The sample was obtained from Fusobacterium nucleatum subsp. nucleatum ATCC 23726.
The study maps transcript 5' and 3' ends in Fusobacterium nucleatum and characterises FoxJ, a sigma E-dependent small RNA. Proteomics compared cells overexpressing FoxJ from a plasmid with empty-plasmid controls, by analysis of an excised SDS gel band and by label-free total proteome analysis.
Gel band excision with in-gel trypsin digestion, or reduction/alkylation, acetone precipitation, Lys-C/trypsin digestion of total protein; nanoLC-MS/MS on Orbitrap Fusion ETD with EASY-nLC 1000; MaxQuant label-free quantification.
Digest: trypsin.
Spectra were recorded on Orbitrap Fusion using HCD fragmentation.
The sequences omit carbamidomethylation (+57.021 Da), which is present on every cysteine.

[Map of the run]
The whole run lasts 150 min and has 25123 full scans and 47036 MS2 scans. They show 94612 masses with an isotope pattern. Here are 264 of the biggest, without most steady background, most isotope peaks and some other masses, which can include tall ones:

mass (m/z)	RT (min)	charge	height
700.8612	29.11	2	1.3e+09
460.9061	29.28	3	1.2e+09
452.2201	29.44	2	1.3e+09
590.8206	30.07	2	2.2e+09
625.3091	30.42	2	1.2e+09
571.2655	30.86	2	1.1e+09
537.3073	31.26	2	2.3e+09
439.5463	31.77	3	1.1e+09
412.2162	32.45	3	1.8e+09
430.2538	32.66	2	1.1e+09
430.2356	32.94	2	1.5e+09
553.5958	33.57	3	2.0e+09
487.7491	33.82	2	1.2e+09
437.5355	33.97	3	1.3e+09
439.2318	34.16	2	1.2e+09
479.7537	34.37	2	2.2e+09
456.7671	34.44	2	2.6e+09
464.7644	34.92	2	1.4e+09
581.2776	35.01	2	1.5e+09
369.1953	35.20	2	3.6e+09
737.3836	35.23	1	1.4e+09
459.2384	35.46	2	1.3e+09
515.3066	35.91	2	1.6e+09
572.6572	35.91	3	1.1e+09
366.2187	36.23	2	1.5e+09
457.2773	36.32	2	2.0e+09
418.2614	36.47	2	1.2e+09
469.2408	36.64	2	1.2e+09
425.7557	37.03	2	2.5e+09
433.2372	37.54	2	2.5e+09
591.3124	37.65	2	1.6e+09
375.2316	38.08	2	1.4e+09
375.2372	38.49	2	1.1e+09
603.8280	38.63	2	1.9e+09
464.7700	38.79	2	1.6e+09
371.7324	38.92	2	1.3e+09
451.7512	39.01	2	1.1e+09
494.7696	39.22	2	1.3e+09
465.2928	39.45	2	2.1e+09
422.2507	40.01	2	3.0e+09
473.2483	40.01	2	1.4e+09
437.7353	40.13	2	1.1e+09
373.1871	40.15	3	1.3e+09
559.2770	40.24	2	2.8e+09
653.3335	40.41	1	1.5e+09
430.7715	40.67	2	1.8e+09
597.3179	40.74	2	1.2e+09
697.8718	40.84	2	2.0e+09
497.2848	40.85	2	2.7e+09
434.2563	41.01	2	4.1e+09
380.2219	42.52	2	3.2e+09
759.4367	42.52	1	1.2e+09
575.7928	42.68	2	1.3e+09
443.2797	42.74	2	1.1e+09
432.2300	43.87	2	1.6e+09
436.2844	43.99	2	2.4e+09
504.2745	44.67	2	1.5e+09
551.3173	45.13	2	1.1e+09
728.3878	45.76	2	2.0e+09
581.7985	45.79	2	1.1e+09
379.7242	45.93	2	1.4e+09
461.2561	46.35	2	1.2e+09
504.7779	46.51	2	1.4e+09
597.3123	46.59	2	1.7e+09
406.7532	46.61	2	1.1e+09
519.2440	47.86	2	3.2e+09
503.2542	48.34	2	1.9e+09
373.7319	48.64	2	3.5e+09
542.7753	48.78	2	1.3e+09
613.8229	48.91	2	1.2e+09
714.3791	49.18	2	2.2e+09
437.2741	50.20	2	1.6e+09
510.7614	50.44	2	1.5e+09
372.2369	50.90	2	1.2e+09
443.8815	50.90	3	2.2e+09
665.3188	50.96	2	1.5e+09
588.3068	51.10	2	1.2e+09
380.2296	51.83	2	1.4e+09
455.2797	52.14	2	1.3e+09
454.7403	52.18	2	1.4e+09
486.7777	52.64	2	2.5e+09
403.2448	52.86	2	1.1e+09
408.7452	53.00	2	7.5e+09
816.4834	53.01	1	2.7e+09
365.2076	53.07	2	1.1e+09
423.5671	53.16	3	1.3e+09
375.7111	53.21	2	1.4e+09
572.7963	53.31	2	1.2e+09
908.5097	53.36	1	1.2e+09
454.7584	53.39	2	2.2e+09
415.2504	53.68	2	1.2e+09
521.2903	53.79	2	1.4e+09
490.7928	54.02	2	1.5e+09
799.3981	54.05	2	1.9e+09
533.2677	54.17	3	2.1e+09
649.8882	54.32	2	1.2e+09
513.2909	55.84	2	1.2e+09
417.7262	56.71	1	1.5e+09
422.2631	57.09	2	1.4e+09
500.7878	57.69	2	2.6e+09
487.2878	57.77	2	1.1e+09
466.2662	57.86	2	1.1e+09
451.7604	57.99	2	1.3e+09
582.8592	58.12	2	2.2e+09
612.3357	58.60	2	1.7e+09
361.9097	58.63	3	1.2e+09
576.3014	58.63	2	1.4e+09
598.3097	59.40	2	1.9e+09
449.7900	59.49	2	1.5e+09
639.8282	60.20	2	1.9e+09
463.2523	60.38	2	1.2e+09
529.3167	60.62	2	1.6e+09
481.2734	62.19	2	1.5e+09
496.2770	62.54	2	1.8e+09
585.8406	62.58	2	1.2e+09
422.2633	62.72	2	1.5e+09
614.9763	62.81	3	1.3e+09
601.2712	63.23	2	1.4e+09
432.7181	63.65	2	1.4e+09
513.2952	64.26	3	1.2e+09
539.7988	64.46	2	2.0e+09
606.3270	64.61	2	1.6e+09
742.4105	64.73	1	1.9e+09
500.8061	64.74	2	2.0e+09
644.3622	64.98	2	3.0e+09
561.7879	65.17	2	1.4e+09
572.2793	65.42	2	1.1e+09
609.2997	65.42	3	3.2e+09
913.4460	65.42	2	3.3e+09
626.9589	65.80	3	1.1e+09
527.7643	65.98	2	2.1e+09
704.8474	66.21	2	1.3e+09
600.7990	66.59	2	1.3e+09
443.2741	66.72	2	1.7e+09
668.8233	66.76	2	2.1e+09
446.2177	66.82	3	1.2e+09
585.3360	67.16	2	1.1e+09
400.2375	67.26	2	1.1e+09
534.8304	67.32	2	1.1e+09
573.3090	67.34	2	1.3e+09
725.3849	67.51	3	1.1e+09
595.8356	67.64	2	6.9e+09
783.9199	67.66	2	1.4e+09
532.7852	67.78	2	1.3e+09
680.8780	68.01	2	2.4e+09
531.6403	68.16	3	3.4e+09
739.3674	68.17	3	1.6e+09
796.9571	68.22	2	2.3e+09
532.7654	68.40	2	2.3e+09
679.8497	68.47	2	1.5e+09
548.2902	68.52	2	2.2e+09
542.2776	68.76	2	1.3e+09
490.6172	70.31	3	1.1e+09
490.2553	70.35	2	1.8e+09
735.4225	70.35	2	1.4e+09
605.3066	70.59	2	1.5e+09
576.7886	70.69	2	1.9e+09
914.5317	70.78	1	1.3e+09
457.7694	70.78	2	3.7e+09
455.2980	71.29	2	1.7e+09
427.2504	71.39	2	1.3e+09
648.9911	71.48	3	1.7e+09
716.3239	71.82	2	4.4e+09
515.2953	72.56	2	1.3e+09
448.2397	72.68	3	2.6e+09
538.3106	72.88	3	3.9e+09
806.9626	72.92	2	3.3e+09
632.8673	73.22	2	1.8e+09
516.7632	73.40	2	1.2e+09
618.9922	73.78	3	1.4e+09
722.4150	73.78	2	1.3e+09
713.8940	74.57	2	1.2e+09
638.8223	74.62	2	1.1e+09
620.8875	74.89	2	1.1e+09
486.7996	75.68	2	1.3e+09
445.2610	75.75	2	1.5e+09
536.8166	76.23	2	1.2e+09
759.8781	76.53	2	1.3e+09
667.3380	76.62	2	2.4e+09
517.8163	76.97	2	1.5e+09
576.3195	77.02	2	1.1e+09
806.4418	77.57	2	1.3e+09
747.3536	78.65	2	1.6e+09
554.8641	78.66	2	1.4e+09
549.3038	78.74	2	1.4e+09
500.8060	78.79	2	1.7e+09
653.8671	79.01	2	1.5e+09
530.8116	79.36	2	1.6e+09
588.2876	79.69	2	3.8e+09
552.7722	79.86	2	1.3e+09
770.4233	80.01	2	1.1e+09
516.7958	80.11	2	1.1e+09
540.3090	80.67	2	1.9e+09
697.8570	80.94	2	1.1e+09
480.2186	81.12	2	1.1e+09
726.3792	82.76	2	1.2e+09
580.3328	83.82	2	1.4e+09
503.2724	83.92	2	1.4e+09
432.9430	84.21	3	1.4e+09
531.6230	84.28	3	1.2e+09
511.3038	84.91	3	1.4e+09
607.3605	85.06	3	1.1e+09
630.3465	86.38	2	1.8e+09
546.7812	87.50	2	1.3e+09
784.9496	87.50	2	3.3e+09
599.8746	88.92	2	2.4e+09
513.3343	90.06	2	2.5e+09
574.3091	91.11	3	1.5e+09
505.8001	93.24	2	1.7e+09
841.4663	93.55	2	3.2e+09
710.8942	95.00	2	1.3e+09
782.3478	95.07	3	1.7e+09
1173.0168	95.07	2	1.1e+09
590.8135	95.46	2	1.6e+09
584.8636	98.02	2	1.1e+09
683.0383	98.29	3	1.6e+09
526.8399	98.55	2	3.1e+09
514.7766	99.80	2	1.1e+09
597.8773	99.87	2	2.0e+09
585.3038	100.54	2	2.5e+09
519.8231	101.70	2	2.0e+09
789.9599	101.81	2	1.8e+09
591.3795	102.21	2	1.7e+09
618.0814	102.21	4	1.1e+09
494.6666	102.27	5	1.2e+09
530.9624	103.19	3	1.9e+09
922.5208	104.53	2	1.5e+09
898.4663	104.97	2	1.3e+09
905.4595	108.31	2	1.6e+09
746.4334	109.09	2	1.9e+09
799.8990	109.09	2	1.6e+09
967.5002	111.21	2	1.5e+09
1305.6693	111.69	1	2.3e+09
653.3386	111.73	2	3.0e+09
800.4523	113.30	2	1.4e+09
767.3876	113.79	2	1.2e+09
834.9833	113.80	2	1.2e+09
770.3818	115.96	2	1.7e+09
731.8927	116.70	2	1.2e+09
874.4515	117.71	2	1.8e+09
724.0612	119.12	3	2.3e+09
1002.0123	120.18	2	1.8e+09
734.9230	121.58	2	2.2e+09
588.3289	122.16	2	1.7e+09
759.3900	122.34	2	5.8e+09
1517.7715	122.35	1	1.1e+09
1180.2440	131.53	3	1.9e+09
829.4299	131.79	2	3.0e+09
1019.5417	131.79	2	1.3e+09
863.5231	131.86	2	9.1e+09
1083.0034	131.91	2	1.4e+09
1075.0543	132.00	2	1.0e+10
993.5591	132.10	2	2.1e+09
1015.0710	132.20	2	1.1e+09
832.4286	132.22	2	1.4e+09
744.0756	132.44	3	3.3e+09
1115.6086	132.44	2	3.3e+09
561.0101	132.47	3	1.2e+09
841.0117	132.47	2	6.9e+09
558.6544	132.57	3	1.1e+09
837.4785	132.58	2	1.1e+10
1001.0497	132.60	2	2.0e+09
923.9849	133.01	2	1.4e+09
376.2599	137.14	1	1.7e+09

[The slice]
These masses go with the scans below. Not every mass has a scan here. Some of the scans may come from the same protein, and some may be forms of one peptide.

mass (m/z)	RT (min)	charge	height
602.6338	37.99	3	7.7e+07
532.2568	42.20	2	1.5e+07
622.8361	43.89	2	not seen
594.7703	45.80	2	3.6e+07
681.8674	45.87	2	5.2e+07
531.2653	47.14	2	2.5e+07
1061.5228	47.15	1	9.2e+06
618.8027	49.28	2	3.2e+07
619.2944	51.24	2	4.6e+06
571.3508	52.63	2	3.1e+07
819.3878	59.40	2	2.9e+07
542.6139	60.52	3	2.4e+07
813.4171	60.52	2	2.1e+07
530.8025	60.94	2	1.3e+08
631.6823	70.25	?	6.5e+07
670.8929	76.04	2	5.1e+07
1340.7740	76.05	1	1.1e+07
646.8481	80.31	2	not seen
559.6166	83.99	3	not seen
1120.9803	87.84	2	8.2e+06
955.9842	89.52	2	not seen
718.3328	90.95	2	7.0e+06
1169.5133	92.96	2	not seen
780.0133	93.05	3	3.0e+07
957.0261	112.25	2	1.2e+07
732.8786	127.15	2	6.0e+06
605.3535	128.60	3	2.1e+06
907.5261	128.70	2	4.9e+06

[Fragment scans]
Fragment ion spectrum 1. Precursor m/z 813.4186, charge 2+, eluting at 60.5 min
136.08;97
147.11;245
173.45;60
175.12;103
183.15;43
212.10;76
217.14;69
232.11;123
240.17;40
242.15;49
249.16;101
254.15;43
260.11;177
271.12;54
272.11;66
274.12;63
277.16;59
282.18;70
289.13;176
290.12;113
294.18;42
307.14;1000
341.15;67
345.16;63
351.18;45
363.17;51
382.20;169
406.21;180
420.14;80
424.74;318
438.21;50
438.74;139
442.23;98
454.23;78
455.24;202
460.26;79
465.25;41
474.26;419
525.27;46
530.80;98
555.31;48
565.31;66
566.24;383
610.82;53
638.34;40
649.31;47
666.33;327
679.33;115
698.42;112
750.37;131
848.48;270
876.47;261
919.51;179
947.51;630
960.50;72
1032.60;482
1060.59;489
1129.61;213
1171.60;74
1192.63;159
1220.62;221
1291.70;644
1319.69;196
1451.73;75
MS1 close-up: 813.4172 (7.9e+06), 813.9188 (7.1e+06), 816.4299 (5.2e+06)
Interpreted peaks:
* 147.11 = y1 +K
* 307.14 = y2 +C
* 406.21 = y3 +V
* 566.24 = y4 +C
* 679.33 = y5 +I
* 750.37 = y6 +A
* 960.50 = y8 +PI
* 1171.60 = y10 +PN
* 455.24 = b4
* 666.33 = b6 +PN
* 382.20 = b7^2 +P
* 876.47 = b8 +I
* 438.74 = b8^2
* 947.51 = b9 +A
* 474.26 = b9^2
* 1060.59 = b10 +I
* 530.80 = b10^2
* 1220.62 = b11 +C
* 610.82 = b11^2
* 1319.69 = b12 +V
* 289.13 = y2-18
* 290.12 = y2-17
* 438.21 = b4-17
* 649.31 = b6-17
* 465.25 = b9-18^2
* 638.34 = a6
* 848.48 = a8
* 919.51 = a9
* 1032.60 = a10
* 1192.63 = a11
* 1291.70 = a12
* 212.10 = internal-PN
* 232.11 = internal-CV-28
* 260.11 = internal-CV
* 274.12 = internal-IC
* 282.18 = internal-PIA
* 345.16 = internal-AIC
* 420.14 = internal-CVC
Possible peptides:
1. SPNRPNPIAICVCK, 0.99
Source protein: Methyltransferase, YaeB family (virR, D5RDS0)

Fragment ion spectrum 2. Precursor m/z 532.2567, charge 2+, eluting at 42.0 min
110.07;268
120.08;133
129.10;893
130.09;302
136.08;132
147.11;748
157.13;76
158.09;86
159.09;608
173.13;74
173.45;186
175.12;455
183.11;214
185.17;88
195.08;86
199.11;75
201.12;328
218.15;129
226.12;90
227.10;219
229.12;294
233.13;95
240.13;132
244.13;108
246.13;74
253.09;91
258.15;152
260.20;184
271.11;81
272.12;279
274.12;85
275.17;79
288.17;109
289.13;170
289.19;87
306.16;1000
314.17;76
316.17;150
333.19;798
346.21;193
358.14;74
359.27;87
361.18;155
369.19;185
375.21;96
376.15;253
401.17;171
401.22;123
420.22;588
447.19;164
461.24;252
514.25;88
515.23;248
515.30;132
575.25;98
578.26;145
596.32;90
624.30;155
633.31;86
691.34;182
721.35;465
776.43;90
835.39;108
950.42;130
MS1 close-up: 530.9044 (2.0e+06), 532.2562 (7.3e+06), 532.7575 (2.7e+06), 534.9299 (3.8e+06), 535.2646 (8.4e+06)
Interpreted peaks:
* 147.11 = y1 +K
* 275.17 = y2 +Q
* 346.21 = y3 +A
* 461.24 = y4 +D
* 624.30 = y5 +Y
* 721.35 = y6 +P
* 361.18 = y6^2
* 835.39 = y7 +N
* 950.42 = y8 +D
* 229.12 = b2 +LD
* 129.10 = y1-18
* 130.09 = y1-17
* 258.15 = y2-17
* 201.12 = a2
* 376.15 = internal-PYD
* 447.19 = internal-PYDA
* 575.25 = internal-PYDAQ
* 136.08 = imm(Y)
Possible peptides:
1. LDNPYDAQK, 0.99
Source protein: Lipoprotein releasing system, transmembrane protein, LolC/E family (lolE, D5RAJ0)

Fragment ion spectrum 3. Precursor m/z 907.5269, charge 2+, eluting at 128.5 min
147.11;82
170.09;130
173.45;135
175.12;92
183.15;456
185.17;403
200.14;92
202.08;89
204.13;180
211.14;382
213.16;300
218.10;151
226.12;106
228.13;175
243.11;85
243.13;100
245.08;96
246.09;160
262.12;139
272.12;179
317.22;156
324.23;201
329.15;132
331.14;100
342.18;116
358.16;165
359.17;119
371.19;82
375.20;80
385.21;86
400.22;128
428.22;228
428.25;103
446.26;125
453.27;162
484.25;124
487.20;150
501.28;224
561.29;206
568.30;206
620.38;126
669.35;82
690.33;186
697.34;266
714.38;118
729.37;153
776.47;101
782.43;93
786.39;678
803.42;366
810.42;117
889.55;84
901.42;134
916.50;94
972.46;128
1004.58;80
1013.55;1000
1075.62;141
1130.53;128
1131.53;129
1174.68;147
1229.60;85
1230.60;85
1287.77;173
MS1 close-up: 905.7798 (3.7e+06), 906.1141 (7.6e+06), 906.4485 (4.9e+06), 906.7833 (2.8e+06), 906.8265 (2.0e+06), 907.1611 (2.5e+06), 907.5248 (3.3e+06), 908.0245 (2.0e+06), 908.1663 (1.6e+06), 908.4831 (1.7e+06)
Interpreted peaks:
* 147.11 = y1 +K
* 620.38 = y5
* 776.47 = y7 +GV
* 889.55 = y8 +L
* 1004.58 = y9 +D
* 1075.62 = y10 +A
* 1174.68 = y11 +V
* 1287.77 = y12 +I
* 371.19 = b4
* 428.22 = b5 +G
* 400.22 = a5
Possible peptides:
1. VGVDGVIVADLGVFQVVK, 0.90
Source protein: Peptidase, U32 family (yegQ, D5RCV1)

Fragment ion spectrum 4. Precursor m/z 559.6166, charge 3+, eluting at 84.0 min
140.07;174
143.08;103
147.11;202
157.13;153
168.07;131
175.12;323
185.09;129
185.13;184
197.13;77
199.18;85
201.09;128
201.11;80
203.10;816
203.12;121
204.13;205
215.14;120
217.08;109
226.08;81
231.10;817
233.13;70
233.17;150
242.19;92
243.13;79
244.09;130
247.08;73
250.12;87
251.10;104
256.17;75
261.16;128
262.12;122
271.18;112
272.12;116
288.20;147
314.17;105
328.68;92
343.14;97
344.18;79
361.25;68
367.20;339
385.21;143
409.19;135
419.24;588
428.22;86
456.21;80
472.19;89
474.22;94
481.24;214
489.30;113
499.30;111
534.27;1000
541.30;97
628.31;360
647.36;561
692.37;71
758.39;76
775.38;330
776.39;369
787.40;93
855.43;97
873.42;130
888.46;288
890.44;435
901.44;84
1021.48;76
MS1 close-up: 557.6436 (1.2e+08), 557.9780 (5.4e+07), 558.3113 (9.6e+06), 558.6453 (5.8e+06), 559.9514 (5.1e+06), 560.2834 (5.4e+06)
Interpreted peaks:
* 175.12 = y1 +R
* 288.20 = y2 +L
* 419.24 = y3 +M
* 534.27 = y4 +D
* 647.36 = y5 +L
* 776.39 = y6 +E
* 890.44 = y7 +N
* 1021.48 = y8 +M
* 242.19 = b2 +IK
* 328.68 = b6^2
* 787.40 = b7 +M
* 901.44 = b8 +N
* 271.18 = y2-17
* 758.39 = y6-18
* 873.42 = y7-17
* 541.30 = b5-18
* 343.14 = internal-PMN
* 472.19 = internal-PMNE
Possible peptides:
1. IKTDTPMNELDMLR, 0.99
Source protein: Peptidase, U32 family (yegQ, D5RCV1)
Probable second peptide in the scan: TELFFNYGK (2+), giving y1 147.11, y2 204.13, b2 231.10, b3 344.18, y3 367.20, y4 481.24, y5 628.31, y6 775.38, y7 888.46

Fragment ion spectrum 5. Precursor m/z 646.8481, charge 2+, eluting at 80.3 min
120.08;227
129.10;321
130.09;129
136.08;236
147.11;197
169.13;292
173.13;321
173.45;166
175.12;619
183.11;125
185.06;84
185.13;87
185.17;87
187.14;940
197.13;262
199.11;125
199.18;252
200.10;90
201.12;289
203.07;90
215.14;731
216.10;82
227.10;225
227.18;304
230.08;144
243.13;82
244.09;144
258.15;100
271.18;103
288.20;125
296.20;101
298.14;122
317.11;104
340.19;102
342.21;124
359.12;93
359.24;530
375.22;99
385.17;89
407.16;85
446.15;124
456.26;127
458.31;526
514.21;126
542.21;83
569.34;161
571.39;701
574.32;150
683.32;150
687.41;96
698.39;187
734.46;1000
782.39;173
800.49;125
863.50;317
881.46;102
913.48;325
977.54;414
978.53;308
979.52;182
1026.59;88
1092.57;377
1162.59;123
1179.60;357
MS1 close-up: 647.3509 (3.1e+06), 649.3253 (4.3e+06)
Interpreted peaks:
* 175.12 = y1 +R
* 288.20 = y2 +I
* 359.24 = y3 +A
* 458.31 = y4 +V
* 571.39 = y5 +L
* 734.46 = y6 +Y
* 863.50 = y7 +E
* 977.54 = y8 +N
* 1092.57 = y9 +D
* 1179.60 = y10 +S
* 201.12 = b2 +LS
* 271.18 = y2-17
* 342.21 = y3-17
* 1162.59 = y10-17
* 183.11 = b2-18
* 298.14 = b3-18
* 542.21 = b5-17
* 173.13 = a2
* 185.06 = internal-SD-18
* 185.13 = internal-AI
* 203.07 = internal-SD
* 216.10 = internal-NE-28
* 230.08 = internal-DN
* 244.09 = internal-NE
* 317.11 = internal-SDN
* 359.12 = internal-DNE
* 407.16 = internal-NEY
* 446.15 = internal-SDNE
* 136.08 = imm(Y)
Possible peptides:
1. LSDNEYLVAIR, 0.99
Source protein: Peptidase, U32 family (yegQ, D5RCV1)

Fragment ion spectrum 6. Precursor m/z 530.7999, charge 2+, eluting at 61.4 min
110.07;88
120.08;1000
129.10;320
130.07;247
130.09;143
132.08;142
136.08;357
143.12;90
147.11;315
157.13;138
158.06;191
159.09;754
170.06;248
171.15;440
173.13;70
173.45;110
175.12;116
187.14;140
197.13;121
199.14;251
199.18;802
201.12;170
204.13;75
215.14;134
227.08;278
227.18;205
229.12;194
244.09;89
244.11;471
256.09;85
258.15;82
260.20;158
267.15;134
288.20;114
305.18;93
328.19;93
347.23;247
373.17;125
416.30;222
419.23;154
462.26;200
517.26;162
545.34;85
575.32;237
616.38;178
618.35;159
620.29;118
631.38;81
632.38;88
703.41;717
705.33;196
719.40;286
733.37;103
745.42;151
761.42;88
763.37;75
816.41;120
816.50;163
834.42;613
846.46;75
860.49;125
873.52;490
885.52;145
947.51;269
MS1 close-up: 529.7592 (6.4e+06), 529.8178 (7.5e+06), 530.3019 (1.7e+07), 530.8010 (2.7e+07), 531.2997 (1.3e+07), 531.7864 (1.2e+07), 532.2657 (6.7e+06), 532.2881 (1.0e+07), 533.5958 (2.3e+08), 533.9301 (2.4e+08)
Interpreted peaks:
* 147.11 = y1 +K
* 260.20 = y2 +L
* 347.23 = y3 +S
* 462.26 = y4 +D
* 618.35 = y6 +GV
* 719.40 = y7 +T
* 834.42 = y8 +D
* 947.51 = y9 +L
* 227.18 = b2 +IL
* 129.10 = y1-18
* 130.09 = y1-17
* 816.41 = y8-18
* 199.18 = a2
* 258.15 = internal-TGV
* 373.17 = internal-DTGV
Possible peptides:
1. ILDTGVDSLK, 0.99
Source protein: Peptidase, U32 family (yegQ, D5RCV1)
Probable second peptide in the scan: WGISAEIRK (2+), giving b2 244.11, y3 416.30, y4 545.34, y5 616.38, y6 703.41, y7 816.50, y8 873.52

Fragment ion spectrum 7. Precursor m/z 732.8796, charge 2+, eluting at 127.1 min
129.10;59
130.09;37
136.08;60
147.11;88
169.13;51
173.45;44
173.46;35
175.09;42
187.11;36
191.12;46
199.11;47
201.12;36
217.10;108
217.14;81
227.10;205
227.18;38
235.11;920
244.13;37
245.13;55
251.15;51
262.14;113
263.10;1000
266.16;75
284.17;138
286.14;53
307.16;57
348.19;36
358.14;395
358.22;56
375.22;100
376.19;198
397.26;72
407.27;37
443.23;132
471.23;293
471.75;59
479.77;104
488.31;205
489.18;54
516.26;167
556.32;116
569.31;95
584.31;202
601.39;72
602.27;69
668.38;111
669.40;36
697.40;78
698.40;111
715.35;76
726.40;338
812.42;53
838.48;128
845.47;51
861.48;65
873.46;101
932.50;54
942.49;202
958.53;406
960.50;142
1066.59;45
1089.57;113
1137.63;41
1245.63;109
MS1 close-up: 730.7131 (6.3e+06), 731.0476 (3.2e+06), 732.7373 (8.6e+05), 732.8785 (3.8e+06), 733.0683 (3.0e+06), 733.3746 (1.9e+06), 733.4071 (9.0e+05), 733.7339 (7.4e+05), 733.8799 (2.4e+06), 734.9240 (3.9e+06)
Interpreted peaks:
* 147.11 = y1 +K
* 262.14 = y2 +D
* 375.22 = y3 +L
* 488.31 = y4 +L
* 601.39 = y5 +I
* 861.48 = y7 +EM
* 958.53 = y8 +P
* 479.77 = y8^2
* 1089.57 = y9 +M
* 263.10 = b2 +DF
* 376.19 = b3 +I
* 129.10 = y1-18
* 130.09 = y1-17
* 244.13 = y2-18
* 235.11 = a2
* 348.19 = a3
* 199.11 = internal-PE-28
* 217.14 = internal-IM-28
* 227.10 = internal-PE
* 227.18 = internal-IL
* 245.13 = internal-IM
* 358.14 = internal-MPE
* 358.22 = internal-MIL
* 471.23 = internal-IMPE
* 489.18 = internal-MPEM
* 584.31 = internal-PEMIL
* 697.40 = internal-PEMILL
Possible peptides:
1. DFIMPEMILLDK, 0.99
Source protein: Peptidase, U32 family (yegQ, D5RCV1)

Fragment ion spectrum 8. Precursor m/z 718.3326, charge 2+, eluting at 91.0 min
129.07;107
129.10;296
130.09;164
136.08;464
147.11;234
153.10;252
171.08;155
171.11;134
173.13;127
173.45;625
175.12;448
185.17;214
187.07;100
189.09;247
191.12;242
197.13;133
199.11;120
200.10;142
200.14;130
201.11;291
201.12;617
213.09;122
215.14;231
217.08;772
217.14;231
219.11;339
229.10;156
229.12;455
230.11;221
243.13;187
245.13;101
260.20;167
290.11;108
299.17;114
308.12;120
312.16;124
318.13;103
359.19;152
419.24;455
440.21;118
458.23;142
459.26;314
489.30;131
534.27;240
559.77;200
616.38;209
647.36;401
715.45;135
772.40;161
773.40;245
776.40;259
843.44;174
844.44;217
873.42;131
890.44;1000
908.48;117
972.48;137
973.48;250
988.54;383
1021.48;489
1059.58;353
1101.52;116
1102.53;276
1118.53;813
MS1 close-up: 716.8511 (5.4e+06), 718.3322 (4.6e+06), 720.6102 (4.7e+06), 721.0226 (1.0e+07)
Relative to scan 4, the neutral mass is about 241.18 Da lighter. Recurring here: scan 4's y1, y3, y4, y5, y6, y7 and y8.
Interpreted peaks:
* 175.12 = y1 +R
* 419.24 = y3 +ML
* 534.27 = y4 +D
* 647.36 = y5 +L
* 776.40 = y6 +E
* 890.44 = y7 +N
* 1021.48 = y8 +M
* 1118.53 = y9 +P
* 559.77 = y9^2
* 217.08 = b2 +TD
* 318.13 = b3 +T
* 873.42 = y7-17
* 189.09 = a2
Possible peptides:
1. TDTPMNELDMLR, 0.99
Source protein: Peptidase, U32 family (yegQ, D5RCV1)

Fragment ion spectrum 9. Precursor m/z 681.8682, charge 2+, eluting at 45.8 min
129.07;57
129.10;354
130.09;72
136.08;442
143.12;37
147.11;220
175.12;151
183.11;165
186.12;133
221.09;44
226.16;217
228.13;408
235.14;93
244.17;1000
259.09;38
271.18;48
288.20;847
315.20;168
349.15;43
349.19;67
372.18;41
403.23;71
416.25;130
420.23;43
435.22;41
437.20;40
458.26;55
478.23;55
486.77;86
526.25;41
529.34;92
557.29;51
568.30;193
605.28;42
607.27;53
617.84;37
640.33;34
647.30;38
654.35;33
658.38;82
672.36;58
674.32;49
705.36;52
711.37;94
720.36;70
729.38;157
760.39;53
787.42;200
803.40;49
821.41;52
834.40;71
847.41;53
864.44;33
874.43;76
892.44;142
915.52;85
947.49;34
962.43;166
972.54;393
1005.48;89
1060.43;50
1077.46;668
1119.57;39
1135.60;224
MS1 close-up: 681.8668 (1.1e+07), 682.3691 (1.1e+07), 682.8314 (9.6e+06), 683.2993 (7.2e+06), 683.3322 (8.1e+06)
Interpreted peaks:
* 147.11 = y1 +K
* 244.17 = y2 +P
* 315.20 = y3 +A
* 416.25 = y4 +T
* 529.34 = y5 +L
* 658.38 = y6 +E
* 787.42 = y7 +E
* 915.52 = y8 +K
* 458.26 = y8^2
* 972.54 = y9 +G
* 486.77 = y9^2
* 1135.60 = y10 +Y
* 568.30 = y10^2
* 617.84 = y11^2 +V
* 129.07 = b2 +GA
* 228.13 = b3 +V
* 705.36 = b7
* 834.40 = b8 +E
* 947.49 = b9 +L
* 1119.57 = b11 +TA
* 129.10 = y1-18
* 130.09 = y1-17
* 226.16 = y2-18
* 186.12 = internal-GK
* 259.09 = internal-EE
* 349.19 = internal-YGK
* 372.18 = internal-EEL
* 478.23 = internal-YGKE
* 136.08 = imm(Y)
Possible peptides:
1. GAVYGKEELTAPK, 0.99
Source protein: Molybdopterin oxidoreductase (HMPREF0397_0781, D5RC46)
Probable second peptide in the scan: YGNNRIEDDIR (2+), giving y1 175.12, b2 221.09, y2 288.20, y3 403.23, b5 605.28, y5 647.30, y6 760.39, b7 847.41, b8 962.43, b9 1077.46

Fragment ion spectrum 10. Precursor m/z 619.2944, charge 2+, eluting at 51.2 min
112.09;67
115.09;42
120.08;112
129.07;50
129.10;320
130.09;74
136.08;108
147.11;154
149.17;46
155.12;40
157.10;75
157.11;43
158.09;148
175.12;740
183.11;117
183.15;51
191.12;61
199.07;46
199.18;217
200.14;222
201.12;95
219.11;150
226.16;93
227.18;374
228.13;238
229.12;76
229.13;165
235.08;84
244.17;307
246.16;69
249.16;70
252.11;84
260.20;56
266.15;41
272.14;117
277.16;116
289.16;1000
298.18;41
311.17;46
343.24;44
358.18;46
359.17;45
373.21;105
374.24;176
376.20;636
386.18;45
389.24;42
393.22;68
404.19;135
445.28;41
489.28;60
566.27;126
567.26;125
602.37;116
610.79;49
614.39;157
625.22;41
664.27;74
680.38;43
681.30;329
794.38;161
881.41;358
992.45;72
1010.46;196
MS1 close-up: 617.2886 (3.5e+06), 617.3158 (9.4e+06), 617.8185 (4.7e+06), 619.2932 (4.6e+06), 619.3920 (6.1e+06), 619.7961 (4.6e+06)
Interpreted peaks:
* 175.12 = y1 +R
* 289.16 = y2 +N
* 404.19 = y3 +N[Deamidated]
* 567.26 = y4 +Y
* 681.30 = y5 +N
* 794.38 = y6 +L
* 881.41 = y7 +S
* 1010.46 = y8 +E
* 129.07 = b2 +AG
* 228.13 = b3 +V
* 157.11 = y1-18
* 158.09 = y1-17
* 272.14 = y2-17
* 386.18 = y3-18
* 664.27 = y5-17
* 992.45 = y8-18
* 200.14 = a3
* 129.10 = internal-GV-28
* 157.10 = internal-GV
* 183.11 = internal-SL-18
* 201.12 = internal-SL
* 229.12 = internal-VE
* 112.09 = imm(R-17)
* 136.08 = imm(Y)
Possible peptides:
1. AGVESLNYN[Deamidated]NR, 0.95
Source protein: Peptidase, U32 family (yegQ, D5RCV1)

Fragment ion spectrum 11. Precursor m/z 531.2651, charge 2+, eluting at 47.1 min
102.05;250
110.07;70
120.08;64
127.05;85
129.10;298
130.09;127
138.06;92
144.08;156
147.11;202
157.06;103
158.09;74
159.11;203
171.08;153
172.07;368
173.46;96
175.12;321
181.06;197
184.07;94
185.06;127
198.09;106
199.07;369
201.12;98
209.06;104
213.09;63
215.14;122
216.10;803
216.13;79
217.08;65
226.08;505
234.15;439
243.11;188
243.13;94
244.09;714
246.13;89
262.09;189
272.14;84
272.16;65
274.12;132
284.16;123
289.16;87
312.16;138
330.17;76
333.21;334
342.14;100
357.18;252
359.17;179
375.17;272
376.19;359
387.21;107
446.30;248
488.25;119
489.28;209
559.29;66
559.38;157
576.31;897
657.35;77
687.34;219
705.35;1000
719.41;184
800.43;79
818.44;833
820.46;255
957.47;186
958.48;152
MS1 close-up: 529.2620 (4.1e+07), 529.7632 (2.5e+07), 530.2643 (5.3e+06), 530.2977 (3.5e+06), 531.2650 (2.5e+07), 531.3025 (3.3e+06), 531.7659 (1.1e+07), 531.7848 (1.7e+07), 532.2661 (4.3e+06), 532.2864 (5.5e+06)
Interpreted peaks:
* 175.12 = y1 +R
* 289.16 = y2 +N
* 376.19 = y3 +S
* 489.28 = y4 +I
* 576.31 = y5 +S
* 705.35 = y6 +E
* 818.44 = y7 +L
* 244.09 = b2 +NE
* 357.18 = b3 +L
* 158.09 = y1-17
* 272.14 = y2-17
* 359.17 = y3-17
* 559.29 = y5-17
* 687.34 = y6-18
* 800.43 = y7-18
* 226.08 = b2-18
* 216.10 = a2
* 199.07 = internal-ES-18
* 201.12 = internal-SI
* 215.14 = internal-EL-28
* 217.08 = internal-ES
* 243.13 = internal-EL
* 312.16 = internal-LES-18
* 330.17 = internal-LES
* 102.05 = imm(E)
Possible peptides:
1. NELESISNR, 0.99
Source protein: Peptidase, U32 family (yegQ, D5RCV1)
Probable second peptide in the scan: NGATCIIVSK (2+), giving y1 147.11, b2 172.07, y2 234.15, b3 243.11, y3 333.21, y4 446.30, y5 559.38, y6 719.41, y7 820.46

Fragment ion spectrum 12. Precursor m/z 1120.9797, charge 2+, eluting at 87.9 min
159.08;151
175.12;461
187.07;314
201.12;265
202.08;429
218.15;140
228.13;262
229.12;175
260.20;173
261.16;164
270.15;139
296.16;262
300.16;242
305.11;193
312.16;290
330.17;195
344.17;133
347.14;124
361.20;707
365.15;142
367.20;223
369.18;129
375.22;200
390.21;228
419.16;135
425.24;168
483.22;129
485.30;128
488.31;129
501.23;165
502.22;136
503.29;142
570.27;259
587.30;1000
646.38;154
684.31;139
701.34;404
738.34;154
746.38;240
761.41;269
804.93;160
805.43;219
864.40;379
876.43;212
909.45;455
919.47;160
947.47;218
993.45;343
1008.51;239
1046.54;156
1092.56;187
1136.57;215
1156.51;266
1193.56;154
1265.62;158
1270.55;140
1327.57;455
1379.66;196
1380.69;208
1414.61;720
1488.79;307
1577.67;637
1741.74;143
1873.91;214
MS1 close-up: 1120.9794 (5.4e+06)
Interpreted peaks:
* 175.12 = y1 +R
* 361.20 = y2 +W
* 587.30 = y4 +PE
* 701.34 = y5 +N
* 864.40 = y6 +Y
* 993.45 = y7 +E
* 1156.51 = y8 +Y
* 1270.55 = y9 +N
* 1327.57 = y10 +G
* 1414.61 = y11 +S
* 1577.67 = y12 +Y
* 187.07 = b2 +DA
* 300.16 = b3 +L
* 501.23 = b5 +NS
* 344.17 = y2-17
* 570.27 = y4-17
* 684.31 = y5-17
* 483.22 = b5-18
* 159.08 = a2
* 202.08 = internal-NS
* 228.13 = internal-LN
* 347.14 = internal-NSY-18
* 365.15 = internal-NSY
Possible peptides:
1. DALNSYYSGNYEYNPEWR, 0.99
Source protein: Peptidase, U32 family (yegQ, D5RCV1)

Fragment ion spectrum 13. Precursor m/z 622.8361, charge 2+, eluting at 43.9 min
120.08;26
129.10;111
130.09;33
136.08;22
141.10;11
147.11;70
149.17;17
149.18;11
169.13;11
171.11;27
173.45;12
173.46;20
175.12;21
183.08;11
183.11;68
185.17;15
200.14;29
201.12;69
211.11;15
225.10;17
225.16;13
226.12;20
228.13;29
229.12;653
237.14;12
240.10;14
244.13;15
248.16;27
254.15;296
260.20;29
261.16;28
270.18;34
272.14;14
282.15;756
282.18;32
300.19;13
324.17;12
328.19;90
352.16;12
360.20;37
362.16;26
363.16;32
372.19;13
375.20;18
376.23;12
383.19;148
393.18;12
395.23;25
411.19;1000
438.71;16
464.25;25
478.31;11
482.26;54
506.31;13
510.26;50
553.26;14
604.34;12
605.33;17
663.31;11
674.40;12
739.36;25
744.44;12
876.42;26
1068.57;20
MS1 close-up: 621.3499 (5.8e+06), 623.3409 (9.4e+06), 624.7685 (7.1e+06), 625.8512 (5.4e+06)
Interpreted peaks:
* 147.11 = y1 +K
* 261.16 = y2 +N
* 553.26 = y4 +YE
* 739.36 = y6 +SV
* 876.42 = y7 +H
* 438.71 = y7^2
* 171.11 = b2 +IG
* 270.18 = b3 +V
* 506.31 = b5 +VH
* 129.10 = y1-18
* 130.09 = y1-17
* 244.13 = y2-17
* 372.19 = y3-18
* 674.40 = b7-18
* 478.31 = a5
* 136.08 = imm(Y)
Possible peptides:
1. IGVVHSVYENK, 0.90
Source protein: Methyltransferase, YaeB family (virR, D5RDS0)

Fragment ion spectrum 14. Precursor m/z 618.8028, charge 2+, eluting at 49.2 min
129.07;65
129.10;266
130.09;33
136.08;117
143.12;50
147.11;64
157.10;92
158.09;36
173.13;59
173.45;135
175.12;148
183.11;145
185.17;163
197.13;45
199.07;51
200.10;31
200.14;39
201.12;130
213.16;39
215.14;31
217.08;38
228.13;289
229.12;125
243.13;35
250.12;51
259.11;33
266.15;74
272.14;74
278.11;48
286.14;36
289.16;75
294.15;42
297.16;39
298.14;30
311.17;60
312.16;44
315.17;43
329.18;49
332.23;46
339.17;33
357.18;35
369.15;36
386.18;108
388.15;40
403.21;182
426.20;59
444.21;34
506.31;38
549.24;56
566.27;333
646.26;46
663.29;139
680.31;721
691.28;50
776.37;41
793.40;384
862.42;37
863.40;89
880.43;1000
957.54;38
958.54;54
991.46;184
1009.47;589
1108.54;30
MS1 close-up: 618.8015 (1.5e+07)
Against scan 10, the neutral mass is about 0.98 Da lighter. The peaks in common include scan 10's b2, b3, y1 and y2. Shifted by that mass: that scan's y3 to 403.21, y4 to 566.27, y5 to 680.31, y6 to 793.40, y7 to 880.43.
Interpreted peaks:
* 175.12 = y1 +R
* 289.16 = y2 +N
* 403.21 = y3 +N
* 566.27 = y4 +Y
* 680.31 = y5 +N
* 793.40 = y6 +L
* 880.43 = y7 +S
* 1009.47 = y8 +E
* 1108.54 = y9 +V
* 129.07 = b2 +AG
* 228.13 = b3 +V
* 357.18 = b4 +E
* 444.21 = b5 +S
* 158.09 = y1-17
* 272.14 = y2-17
* 386.18 = y3-17
* 549.24 = y4-17
* 663.29 = y5-17
* 776.37 = y6-17
* 862.42 = y7-18
* 863.40 = y7-17
* 991.46 = y8-18
* 339.17 = b4-18
* 426.20 = b5-18
* 200.14 = a3
* 329.18 = a4
* 129.10 = internal-GV-28
* 157.10 = internal-GV
* 173.13 = internal-SL-28
* 183.11 = internal-SL-18
* 199.07 = internal-ES-18
* 201.12 = internal-SL
* 217.08 = internal-ES
* 229.12 = internal-VE
* 250.12 = internal-NY-28
* 278.11 = internal-NY
* 286.14 = internal-GVE
* 297.16 = internal-SLN-18
* 315.17 = internal-SLN
* 136.08 = imm(Y)
Possible peptides:
1. AGVESLNYNNR, 0.99
Source protein: Peptidase, U32 family (yegQ, D5RCV1)

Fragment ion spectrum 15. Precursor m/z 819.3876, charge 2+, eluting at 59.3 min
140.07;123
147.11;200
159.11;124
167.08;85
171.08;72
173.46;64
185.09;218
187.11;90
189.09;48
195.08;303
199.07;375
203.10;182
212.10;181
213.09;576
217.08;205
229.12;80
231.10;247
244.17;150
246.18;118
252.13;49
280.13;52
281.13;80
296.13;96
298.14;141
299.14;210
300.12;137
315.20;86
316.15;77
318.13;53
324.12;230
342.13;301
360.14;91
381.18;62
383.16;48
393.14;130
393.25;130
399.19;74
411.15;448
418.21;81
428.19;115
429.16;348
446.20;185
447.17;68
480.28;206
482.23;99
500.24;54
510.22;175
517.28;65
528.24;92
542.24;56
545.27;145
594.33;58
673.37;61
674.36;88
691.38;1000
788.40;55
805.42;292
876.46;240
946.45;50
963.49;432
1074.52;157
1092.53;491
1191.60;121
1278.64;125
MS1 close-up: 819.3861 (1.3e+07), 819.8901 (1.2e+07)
Interpreted peaks:
* 147.11 = y1 +K
* 246.18 = y2 +V
* 393.25 = y3 +F
* 480.28 = y4 +S
* 594.33 = y5 +N
* 691.38 = y6 +P
* 805.42 = y7 +N
* 876.46 = y8 +A
* 963.49 = y9 +S
* 1092.53 = y10 +E
* 1191.60 = y11 +V
* 1278.64 = y12 +S
* 231.10 = b2 +ET
* 360.14 = b3 +E
* 447.17 = b4 +S
* 673.37 = y6-18
* 674.36 = y6-17
* 788.40 = y7-17
* 1074.52 = y10-18
* 213.09 = b2-18
* 342.13 = b3-18
* 429.16 = b4-18
* 528.24 = b5-18
* 203.10 = a2
* 159.11 = internal-SV-28
* 187.11 = internal-SV
* 189.09 = internal-ES-28
* 199.07 = internal-ES-18
* 212.10 = internal-NP
* 217.08 = internal-ES
* 229.12 = internal-VE
* 281.13 = internal-PNS-18
* 298.14 = internal-ESV-18
* 299.14 = internal-PNS
* 300.12 = internal-TES-18
* 316.15 = internal-ESV
* 318.13 = internal-TES
* 446.20 = internal-PNSF
* 545.27 = internal-PNSFV
Possible peptides:
1. ETESVESANPNSFVK, 0.99
Source protein: Peptidase, U32 family (yegQ, D5RCV1)

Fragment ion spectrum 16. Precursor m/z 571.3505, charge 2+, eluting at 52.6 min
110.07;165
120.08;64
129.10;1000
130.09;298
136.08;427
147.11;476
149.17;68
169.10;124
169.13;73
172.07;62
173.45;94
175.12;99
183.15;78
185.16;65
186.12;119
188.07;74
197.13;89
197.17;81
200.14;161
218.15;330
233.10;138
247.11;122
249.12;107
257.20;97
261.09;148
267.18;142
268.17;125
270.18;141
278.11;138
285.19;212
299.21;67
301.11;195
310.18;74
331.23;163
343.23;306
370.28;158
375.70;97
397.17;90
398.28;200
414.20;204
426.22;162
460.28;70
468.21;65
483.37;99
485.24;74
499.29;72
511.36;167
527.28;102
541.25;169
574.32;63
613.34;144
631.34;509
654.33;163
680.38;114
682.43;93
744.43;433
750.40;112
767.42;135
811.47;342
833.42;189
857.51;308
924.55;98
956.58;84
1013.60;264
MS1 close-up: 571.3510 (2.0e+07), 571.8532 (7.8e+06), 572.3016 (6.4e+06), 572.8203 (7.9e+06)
Interpreted peaks:
* 147.11 = y1 +K
* 218.15 = y2 +A
* 331.23 = y3 +L
* 460.28 = y4 +E
* 574.32 = y5 +N
* 631.34 = y6 +G
* 744.43 = y7 +I
* 857.51 = y8 +L
* 956.58 = y9 +V
* 1013.60 = y10 +G
* 186.12 = b2 +KG
* 285.19 = b3 +V
* 398.28 = b4 +L
* 511.36 = b5 +I
* 682.43 = b7 +GN
* 811.47 = b8 +E
* 924.55 = b9 +L
* 129.10 = y1-18
* 130.09 = y1-17
* 200.14 = y2-18
* 169.10 = b2-17
* 267.18 = b3-18
* 268.17 = b3-17
* 257.20 = a3
* 370.28 = a4
* 483.37 = a5
* 172.07 = internal-GN
* 270.18 = internal-GVL
* 301.11 = internal-GNE
* 414.20 = internal-IGNE
Possible peptides:
1. KGVLIGNELAK, 0.99
Source protein: Lipoprotein releasing system, transmembrane protein, LolC/E family (lolE, D5RAJ0)

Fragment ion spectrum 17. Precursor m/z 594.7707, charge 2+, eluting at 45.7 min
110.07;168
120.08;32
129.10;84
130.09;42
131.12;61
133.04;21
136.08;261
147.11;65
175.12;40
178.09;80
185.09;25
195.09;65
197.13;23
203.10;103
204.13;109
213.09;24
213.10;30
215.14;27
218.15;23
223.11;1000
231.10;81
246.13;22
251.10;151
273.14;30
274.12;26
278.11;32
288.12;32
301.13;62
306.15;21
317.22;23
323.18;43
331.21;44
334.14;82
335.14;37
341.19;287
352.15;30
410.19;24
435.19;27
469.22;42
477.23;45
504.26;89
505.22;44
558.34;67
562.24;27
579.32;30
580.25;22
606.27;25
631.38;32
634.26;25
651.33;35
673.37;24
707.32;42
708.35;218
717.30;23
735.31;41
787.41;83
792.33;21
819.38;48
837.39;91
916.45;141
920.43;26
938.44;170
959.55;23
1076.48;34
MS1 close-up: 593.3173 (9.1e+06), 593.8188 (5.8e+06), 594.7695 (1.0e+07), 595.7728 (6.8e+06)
Interpreted peaks:
* 147.11 = y1 +K
* 204.13 = y2 +G
* 341.19 = y3 +H
* 504.26 = y4 +Y
* 651.33 = y5 +F
* 708.35 = y6 +G
* 837.39 = y7 +E
* 938.44 = y8 +T
* 251.10 = b2 +SY
* 352.15 = b3 +T
* 129.10 = y1-18
* 130.09 = y1-17
* 323.18 = y3-18
* 819.38 = y7-18
* 410.19 = y7-18^2
* 920.43 = y8-18
* 334.14 = b3-18
* 223.11 = a2
* 195.09 = internal-HG
* 203.10 = internal-TE-28
* 213.09 = internal-TE-18
* 231.10 = internal-TE
* 273.14 = internal-YH-28
* 288.12 = internal-TEG
* 301.13 = internal-YH
* 435.19 = internal-TEGF
* 505.22 = internal-GFYH
* 110.07 = imm(H)
* 120.08 = imm(F)
* 136.08 = imm(Y)
Possible peptides:
1. SYTEGFYHGK, 0.99
Source protein: Peptidase, U32 family (yegQ, D5RCV1)
Probable second peptide in the scan: LCENDNLGVR (2+), giving y1 175.12, b2 274.12, y3 331.21, y5 558.34, y6 673.37, y7 787.41, y8 916.45, y9 1076.48

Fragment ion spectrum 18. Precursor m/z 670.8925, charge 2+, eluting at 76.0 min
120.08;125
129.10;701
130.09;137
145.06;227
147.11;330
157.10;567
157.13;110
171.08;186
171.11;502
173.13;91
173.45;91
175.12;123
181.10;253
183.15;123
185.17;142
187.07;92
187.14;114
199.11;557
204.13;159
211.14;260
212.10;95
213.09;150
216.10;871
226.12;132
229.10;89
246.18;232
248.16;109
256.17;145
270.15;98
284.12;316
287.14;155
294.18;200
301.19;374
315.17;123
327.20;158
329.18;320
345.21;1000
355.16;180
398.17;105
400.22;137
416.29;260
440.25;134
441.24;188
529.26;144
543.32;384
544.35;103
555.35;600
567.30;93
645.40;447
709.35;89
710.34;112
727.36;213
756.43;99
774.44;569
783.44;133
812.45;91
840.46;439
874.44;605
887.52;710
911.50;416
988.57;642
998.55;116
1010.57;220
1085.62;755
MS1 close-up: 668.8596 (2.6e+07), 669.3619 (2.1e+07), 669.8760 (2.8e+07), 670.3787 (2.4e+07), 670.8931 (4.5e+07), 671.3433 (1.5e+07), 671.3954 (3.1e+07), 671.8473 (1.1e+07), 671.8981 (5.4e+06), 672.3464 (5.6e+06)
Interpreted peaks:
* 147.11 = y1 +K
* 246.18 = y2 +V
* 416.29 = y4 +GI
* 544.35 = y5 +Q
* 645.40 = y6 +T
* 774.44 = y7 +E
* 887.52 = y8 +I
* 988.57 = y9 +T
* 1085.62 = y10 +P
* 543.32 = y10^2
* 157.10 = b2 +GV
* 256.17 = b3 +V
* 130.09 = y1-17
* 756.43 = y7-18
* 129.10 = a2
* 287.14 = internal-TQG
* 400.22 = internal-TQGI
* 441.24 = internal-PTIE
Possible peptides:
1. GVVPTIETQGIVK, 0.99
Source protein: Lipoprotein releasing system, transmembrane protein, LolC/E family (lolE, D5RAJ0)

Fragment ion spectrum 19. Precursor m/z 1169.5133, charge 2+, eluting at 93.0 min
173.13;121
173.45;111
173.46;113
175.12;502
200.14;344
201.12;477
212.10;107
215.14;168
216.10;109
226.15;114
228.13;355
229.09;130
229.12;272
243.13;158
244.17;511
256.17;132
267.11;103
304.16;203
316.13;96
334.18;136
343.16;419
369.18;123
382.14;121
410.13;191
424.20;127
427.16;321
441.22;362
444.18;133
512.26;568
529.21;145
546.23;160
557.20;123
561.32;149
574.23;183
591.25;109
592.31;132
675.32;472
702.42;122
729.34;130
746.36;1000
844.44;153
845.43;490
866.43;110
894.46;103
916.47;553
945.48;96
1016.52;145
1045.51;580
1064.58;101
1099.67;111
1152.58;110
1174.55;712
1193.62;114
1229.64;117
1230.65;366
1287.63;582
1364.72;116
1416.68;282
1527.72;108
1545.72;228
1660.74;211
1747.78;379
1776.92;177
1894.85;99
Interpreted peaks:
* 175.12 = y1 +R
* 304.16 = y2 +E
* 441.22 = y3 +H
* 512.26 = y4 +A
* 675.32 = y5 +Y
* 746.36 = y6 +A
* 845.43 = y7 +V
* 916.47 = y8 +A
* 1045.51 = y9 +E
* 1174.55 = y10 +E
* 1287.63 = y11 +L
* 1416.68 = y12 +E
* 1545.72 = y13 +E
* 1660.74 = y14 +D
* 1747.78 = y15 +S
* 1894.85 = y16 +F
* 216.10 = b3 +AGS
* 444.18 = b5 +NN
* 591.25 = b6 +F
* 424.20 = y3-17
* 729.34 = y6-17
* 1527.72 = y13-18
* 427.16 = b5-17
* 574.23 = b6-17
* 215.14 = internal-EL-28
* 229.09 = internal-NN
* 243.13 = internal-EL
* 267.11 = internal-HE
* 316.13 = internal-SNN
* 334.18 = internal-VAY
Possible peptides:
1. AGSNNFSDEELEEAVAYAHER, 0.99
Source protein: Peptidase, U32 family (yegQ, D5RCV1)

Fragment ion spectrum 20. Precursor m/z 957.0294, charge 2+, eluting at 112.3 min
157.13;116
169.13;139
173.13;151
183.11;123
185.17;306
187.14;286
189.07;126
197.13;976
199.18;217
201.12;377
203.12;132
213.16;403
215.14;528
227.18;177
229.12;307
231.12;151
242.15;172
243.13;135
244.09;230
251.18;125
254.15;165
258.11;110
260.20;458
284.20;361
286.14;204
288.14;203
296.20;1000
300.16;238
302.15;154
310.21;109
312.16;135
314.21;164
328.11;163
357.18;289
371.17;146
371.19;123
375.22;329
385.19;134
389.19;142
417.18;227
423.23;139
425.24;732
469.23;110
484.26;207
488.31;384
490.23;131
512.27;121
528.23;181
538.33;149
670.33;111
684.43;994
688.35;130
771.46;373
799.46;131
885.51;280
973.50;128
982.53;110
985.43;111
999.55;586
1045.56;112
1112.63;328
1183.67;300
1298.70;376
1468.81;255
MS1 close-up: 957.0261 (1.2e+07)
Interpreted peaks:
* 260.20 = y2 +IK
* 375.22 = y3 +D
* 488.31 = y4 +L
* 684.43 = y6 +PV
* 771.46 = y7 +S
* 885.51 = y8 +N
* 999.55 = y9 +N
* 1112.63 = y10 +L
* 1183.67 = y11 +A
* 1298.70 = y12 +D
* 1468.81 = y14 +GL
* 215.14 = b2 +IT
* 314.21 = b3 +V
* 982.53 = y9-17
* 197.13 = b2-18
* 296.20 = b3-18
* 484.26 = b5-18
* 187.14 = a2
* 173.13 = internal-TV-28
* 183.11 = internal-TV-18
* 185.17 = internal-VL-28
* 189.07 = internal-MG
* 201.12 = internal-TV
* 203.12 = internal-VM-28
* 213.16 = internal-VL
* 229.12 = internal-LD
* 231.12 = internal-VM
* 286.14 = internal-GLD
* 288.14 = internal-VMG
* 300.16 = internal-LDA
* 302.15 = internal-MGL
* 310.21 = internal-PVL
* 357.18 = internal-GLDA
* 389.19 = internal-TVMG
* 417.18 = internal-MGLD
* 425.24 = internal-PVLD
* 538.33 = internal-PVLDI
Possible peptides:
1. ITVMGLDALNNSPVLDIK, 0.99
Source protein: Methyltransferase, YaeB family (virR, D5RDS0)

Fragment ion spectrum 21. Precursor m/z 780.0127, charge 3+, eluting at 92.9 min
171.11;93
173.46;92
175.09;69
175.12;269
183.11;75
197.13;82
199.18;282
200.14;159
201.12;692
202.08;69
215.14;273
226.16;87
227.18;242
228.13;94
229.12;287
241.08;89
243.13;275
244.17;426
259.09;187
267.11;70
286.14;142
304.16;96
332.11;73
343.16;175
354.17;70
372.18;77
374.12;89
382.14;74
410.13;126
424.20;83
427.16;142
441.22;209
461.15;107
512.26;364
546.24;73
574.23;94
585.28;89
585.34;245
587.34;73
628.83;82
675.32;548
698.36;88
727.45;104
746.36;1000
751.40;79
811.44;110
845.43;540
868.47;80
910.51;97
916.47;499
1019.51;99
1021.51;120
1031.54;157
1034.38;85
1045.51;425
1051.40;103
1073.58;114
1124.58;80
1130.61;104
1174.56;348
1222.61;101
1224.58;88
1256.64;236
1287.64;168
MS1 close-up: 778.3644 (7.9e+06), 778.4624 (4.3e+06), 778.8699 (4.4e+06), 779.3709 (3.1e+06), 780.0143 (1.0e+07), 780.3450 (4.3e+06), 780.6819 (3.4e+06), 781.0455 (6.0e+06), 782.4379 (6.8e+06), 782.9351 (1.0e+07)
The same neutral mass as scan 19, at another charge and at about the same time. Shared peaks include that scan's y4, y5, y6, y7, y8, y9, y10 and y11.
Interpreted peaks:
* 175.12 = y1 +R
* 304.16 = y2 +E
* 441.22 = y3 +H
* 512.26 = y4 +A
* 675.32 = y5 +Y
* 746.36 = y6 +A
* 845.43 = y7 +V
* 916.47 = y8 +A
* 1045.51 = y9 +E
* 1174.56 = y10 +E
* 1287.64 = y11 +L
* 1051.40 = b10
* 424.20 = y3-17
* 427.16 = b5-17
* 574.23 = b6-17
* 1034.38 = b10-17
* 171.11 = internal-AV
* 202.08 = internal-SN
* 215.14 = internal-EL-28
* 241.08 = internal-EE-18
* 243.13 = internal-EL
* 259.09 = internal-EE
* 267.11 = internal-HE
* 332.11 = internal-SDE
* 354.17 = internal-EEL-18
* 372.18 = internal-EEL
* 374.12 = internal-DEE
* 461.15 = internal-SDEE
Possible peptides:
1. AGSNNFSDEELEEAVAYAHER, 0.99
Source protein: Peptidase, U32 family (yegQ, D5RCV1)

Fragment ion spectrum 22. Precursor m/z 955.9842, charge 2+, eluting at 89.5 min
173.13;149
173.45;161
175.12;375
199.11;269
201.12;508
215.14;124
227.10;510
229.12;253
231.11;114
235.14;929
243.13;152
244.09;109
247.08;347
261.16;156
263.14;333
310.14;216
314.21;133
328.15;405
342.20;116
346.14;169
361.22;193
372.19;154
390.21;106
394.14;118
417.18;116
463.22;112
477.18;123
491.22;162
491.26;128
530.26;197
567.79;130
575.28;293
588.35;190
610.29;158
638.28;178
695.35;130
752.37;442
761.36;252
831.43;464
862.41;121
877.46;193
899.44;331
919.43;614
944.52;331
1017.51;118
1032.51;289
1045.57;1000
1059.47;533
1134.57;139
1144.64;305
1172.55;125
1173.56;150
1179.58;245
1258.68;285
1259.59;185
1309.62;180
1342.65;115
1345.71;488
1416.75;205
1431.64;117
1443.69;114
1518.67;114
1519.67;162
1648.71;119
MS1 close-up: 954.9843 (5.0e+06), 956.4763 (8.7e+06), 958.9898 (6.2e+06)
Interpreted peaks:
* 261.16 = y2 +NK
* 575.28 = y5 +GEQ
* 761.36 = y6 +W
* 862.41 = y7 +T
* 919.43 = y8 +G
* 1032.51 = y9 +I
* 1179.58 = y10 +F
* 1342.65 = y11 +Y
* 1443.69 = y12 +T
* 372.19 = y3-17
Possible peptides:
1. KLPETYFIGTWGEQNK, 0.85
Source protein: Lipoprotein releasing system, transmembrane protein, LolC/E family (lolE, D5RAJ0)
Probable second peptide in the scan: YVESGDSLCFGGFTTNR (2+), giving y1 175.12, b2 263.14, y3 390.21, y4 491.26, y6 695.35, y7 752.37, y8 899.44, y9 1059.47, y10 1172.55, y11 1259.59, y13 1431.64, y14 1518.67

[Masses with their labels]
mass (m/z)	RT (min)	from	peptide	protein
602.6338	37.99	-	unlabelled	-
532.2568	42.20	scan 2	LDNPYDAQK	lolE
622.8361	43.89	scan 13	IGVVHSVYENK	virR
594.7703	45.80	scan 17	SYTEGFYHGK	yegQ
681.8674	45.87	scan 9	GAVYGKEELTAPK	Molybdopterin oxidoreductase (D5RC46)
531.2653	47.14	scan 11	NELESISNR	yegQ
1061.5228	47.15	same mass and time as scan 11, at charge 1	NELESISNR	yegQ
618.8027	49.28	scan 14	AGVESLNYNNR	yegQ
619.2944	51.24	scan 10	AGVESLNYN[Deamidated]NR	yegQ
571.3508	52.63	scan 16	KGVLIGNELAK	lolE
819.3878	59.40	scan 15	ETESVESANPNSFVK	yegQ
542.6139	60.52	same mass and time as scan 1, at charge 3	SPNRPNPIAICVCK	virR
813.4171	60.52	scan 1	SPNRPNPIAICVCK	virR
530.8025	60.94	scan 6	ILDTGVDSLK	yegQ
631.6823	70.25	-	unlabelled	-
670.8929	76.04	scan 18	GVVPTIETQGIVK	lolE
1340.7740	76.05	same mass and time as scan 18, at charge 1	GVVPTIETQGIVK	lolE
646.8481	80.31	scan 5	LSDNEYLVAIR	yegQ
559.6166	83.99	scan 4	IKTDTPMNELDMLR	yegQ
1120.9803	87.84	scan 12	DALNSYYSGNYEYNPEWR	yegQ
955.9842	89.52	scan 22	KLPETYFIGTWGEQNK	lolE
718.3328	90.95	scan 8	TDTPMNELDMLR	yegQ
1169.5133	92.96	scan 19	AGSNNFSDEELEEAVAYAHER	yegQ
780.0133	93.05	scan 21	AGSNNFSDEELEEAVAYAHER	yegQ
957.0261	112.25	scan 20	ITVMGLDALNNSPVLDIK	virR
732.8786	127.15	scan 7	DFIMPEMILLDK	yegQ
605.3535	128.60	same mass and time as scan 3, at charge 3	VGVDGVIVADLGVFQVVK	yegQ
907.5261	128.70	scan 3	VGVDGVIVADLGVFQVVK	yegQ

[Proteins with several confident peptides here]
- Scans 1, 13 and 20: 3 peptides of Methyltransferase, YaeB family (virR, D5RDS0). These scans cover residues 6-16, 83-96 and 105-122 of its 142 residues.
- Scans 2, 16, 18 and 22: 4 peptides of Lipoprotein releasing system, transmembrane protein, LolC/E family (lolE, D5RAJ0). These scans cover residues 83-95, 138-148, 212-220 and 228-243 of its 389 residues.
- Scans 3, 4, 5, 6, 7, 8, 10, 11, 12, 14, 15, 17, 19 and 21: 12 peptides of Peptidase, U32 family (yegQ, D5RCV1). These scans cover residues 41-61, 91-108, 241-250, 270-317, 334-344, 364-375 and 379-407 of its 410 residues.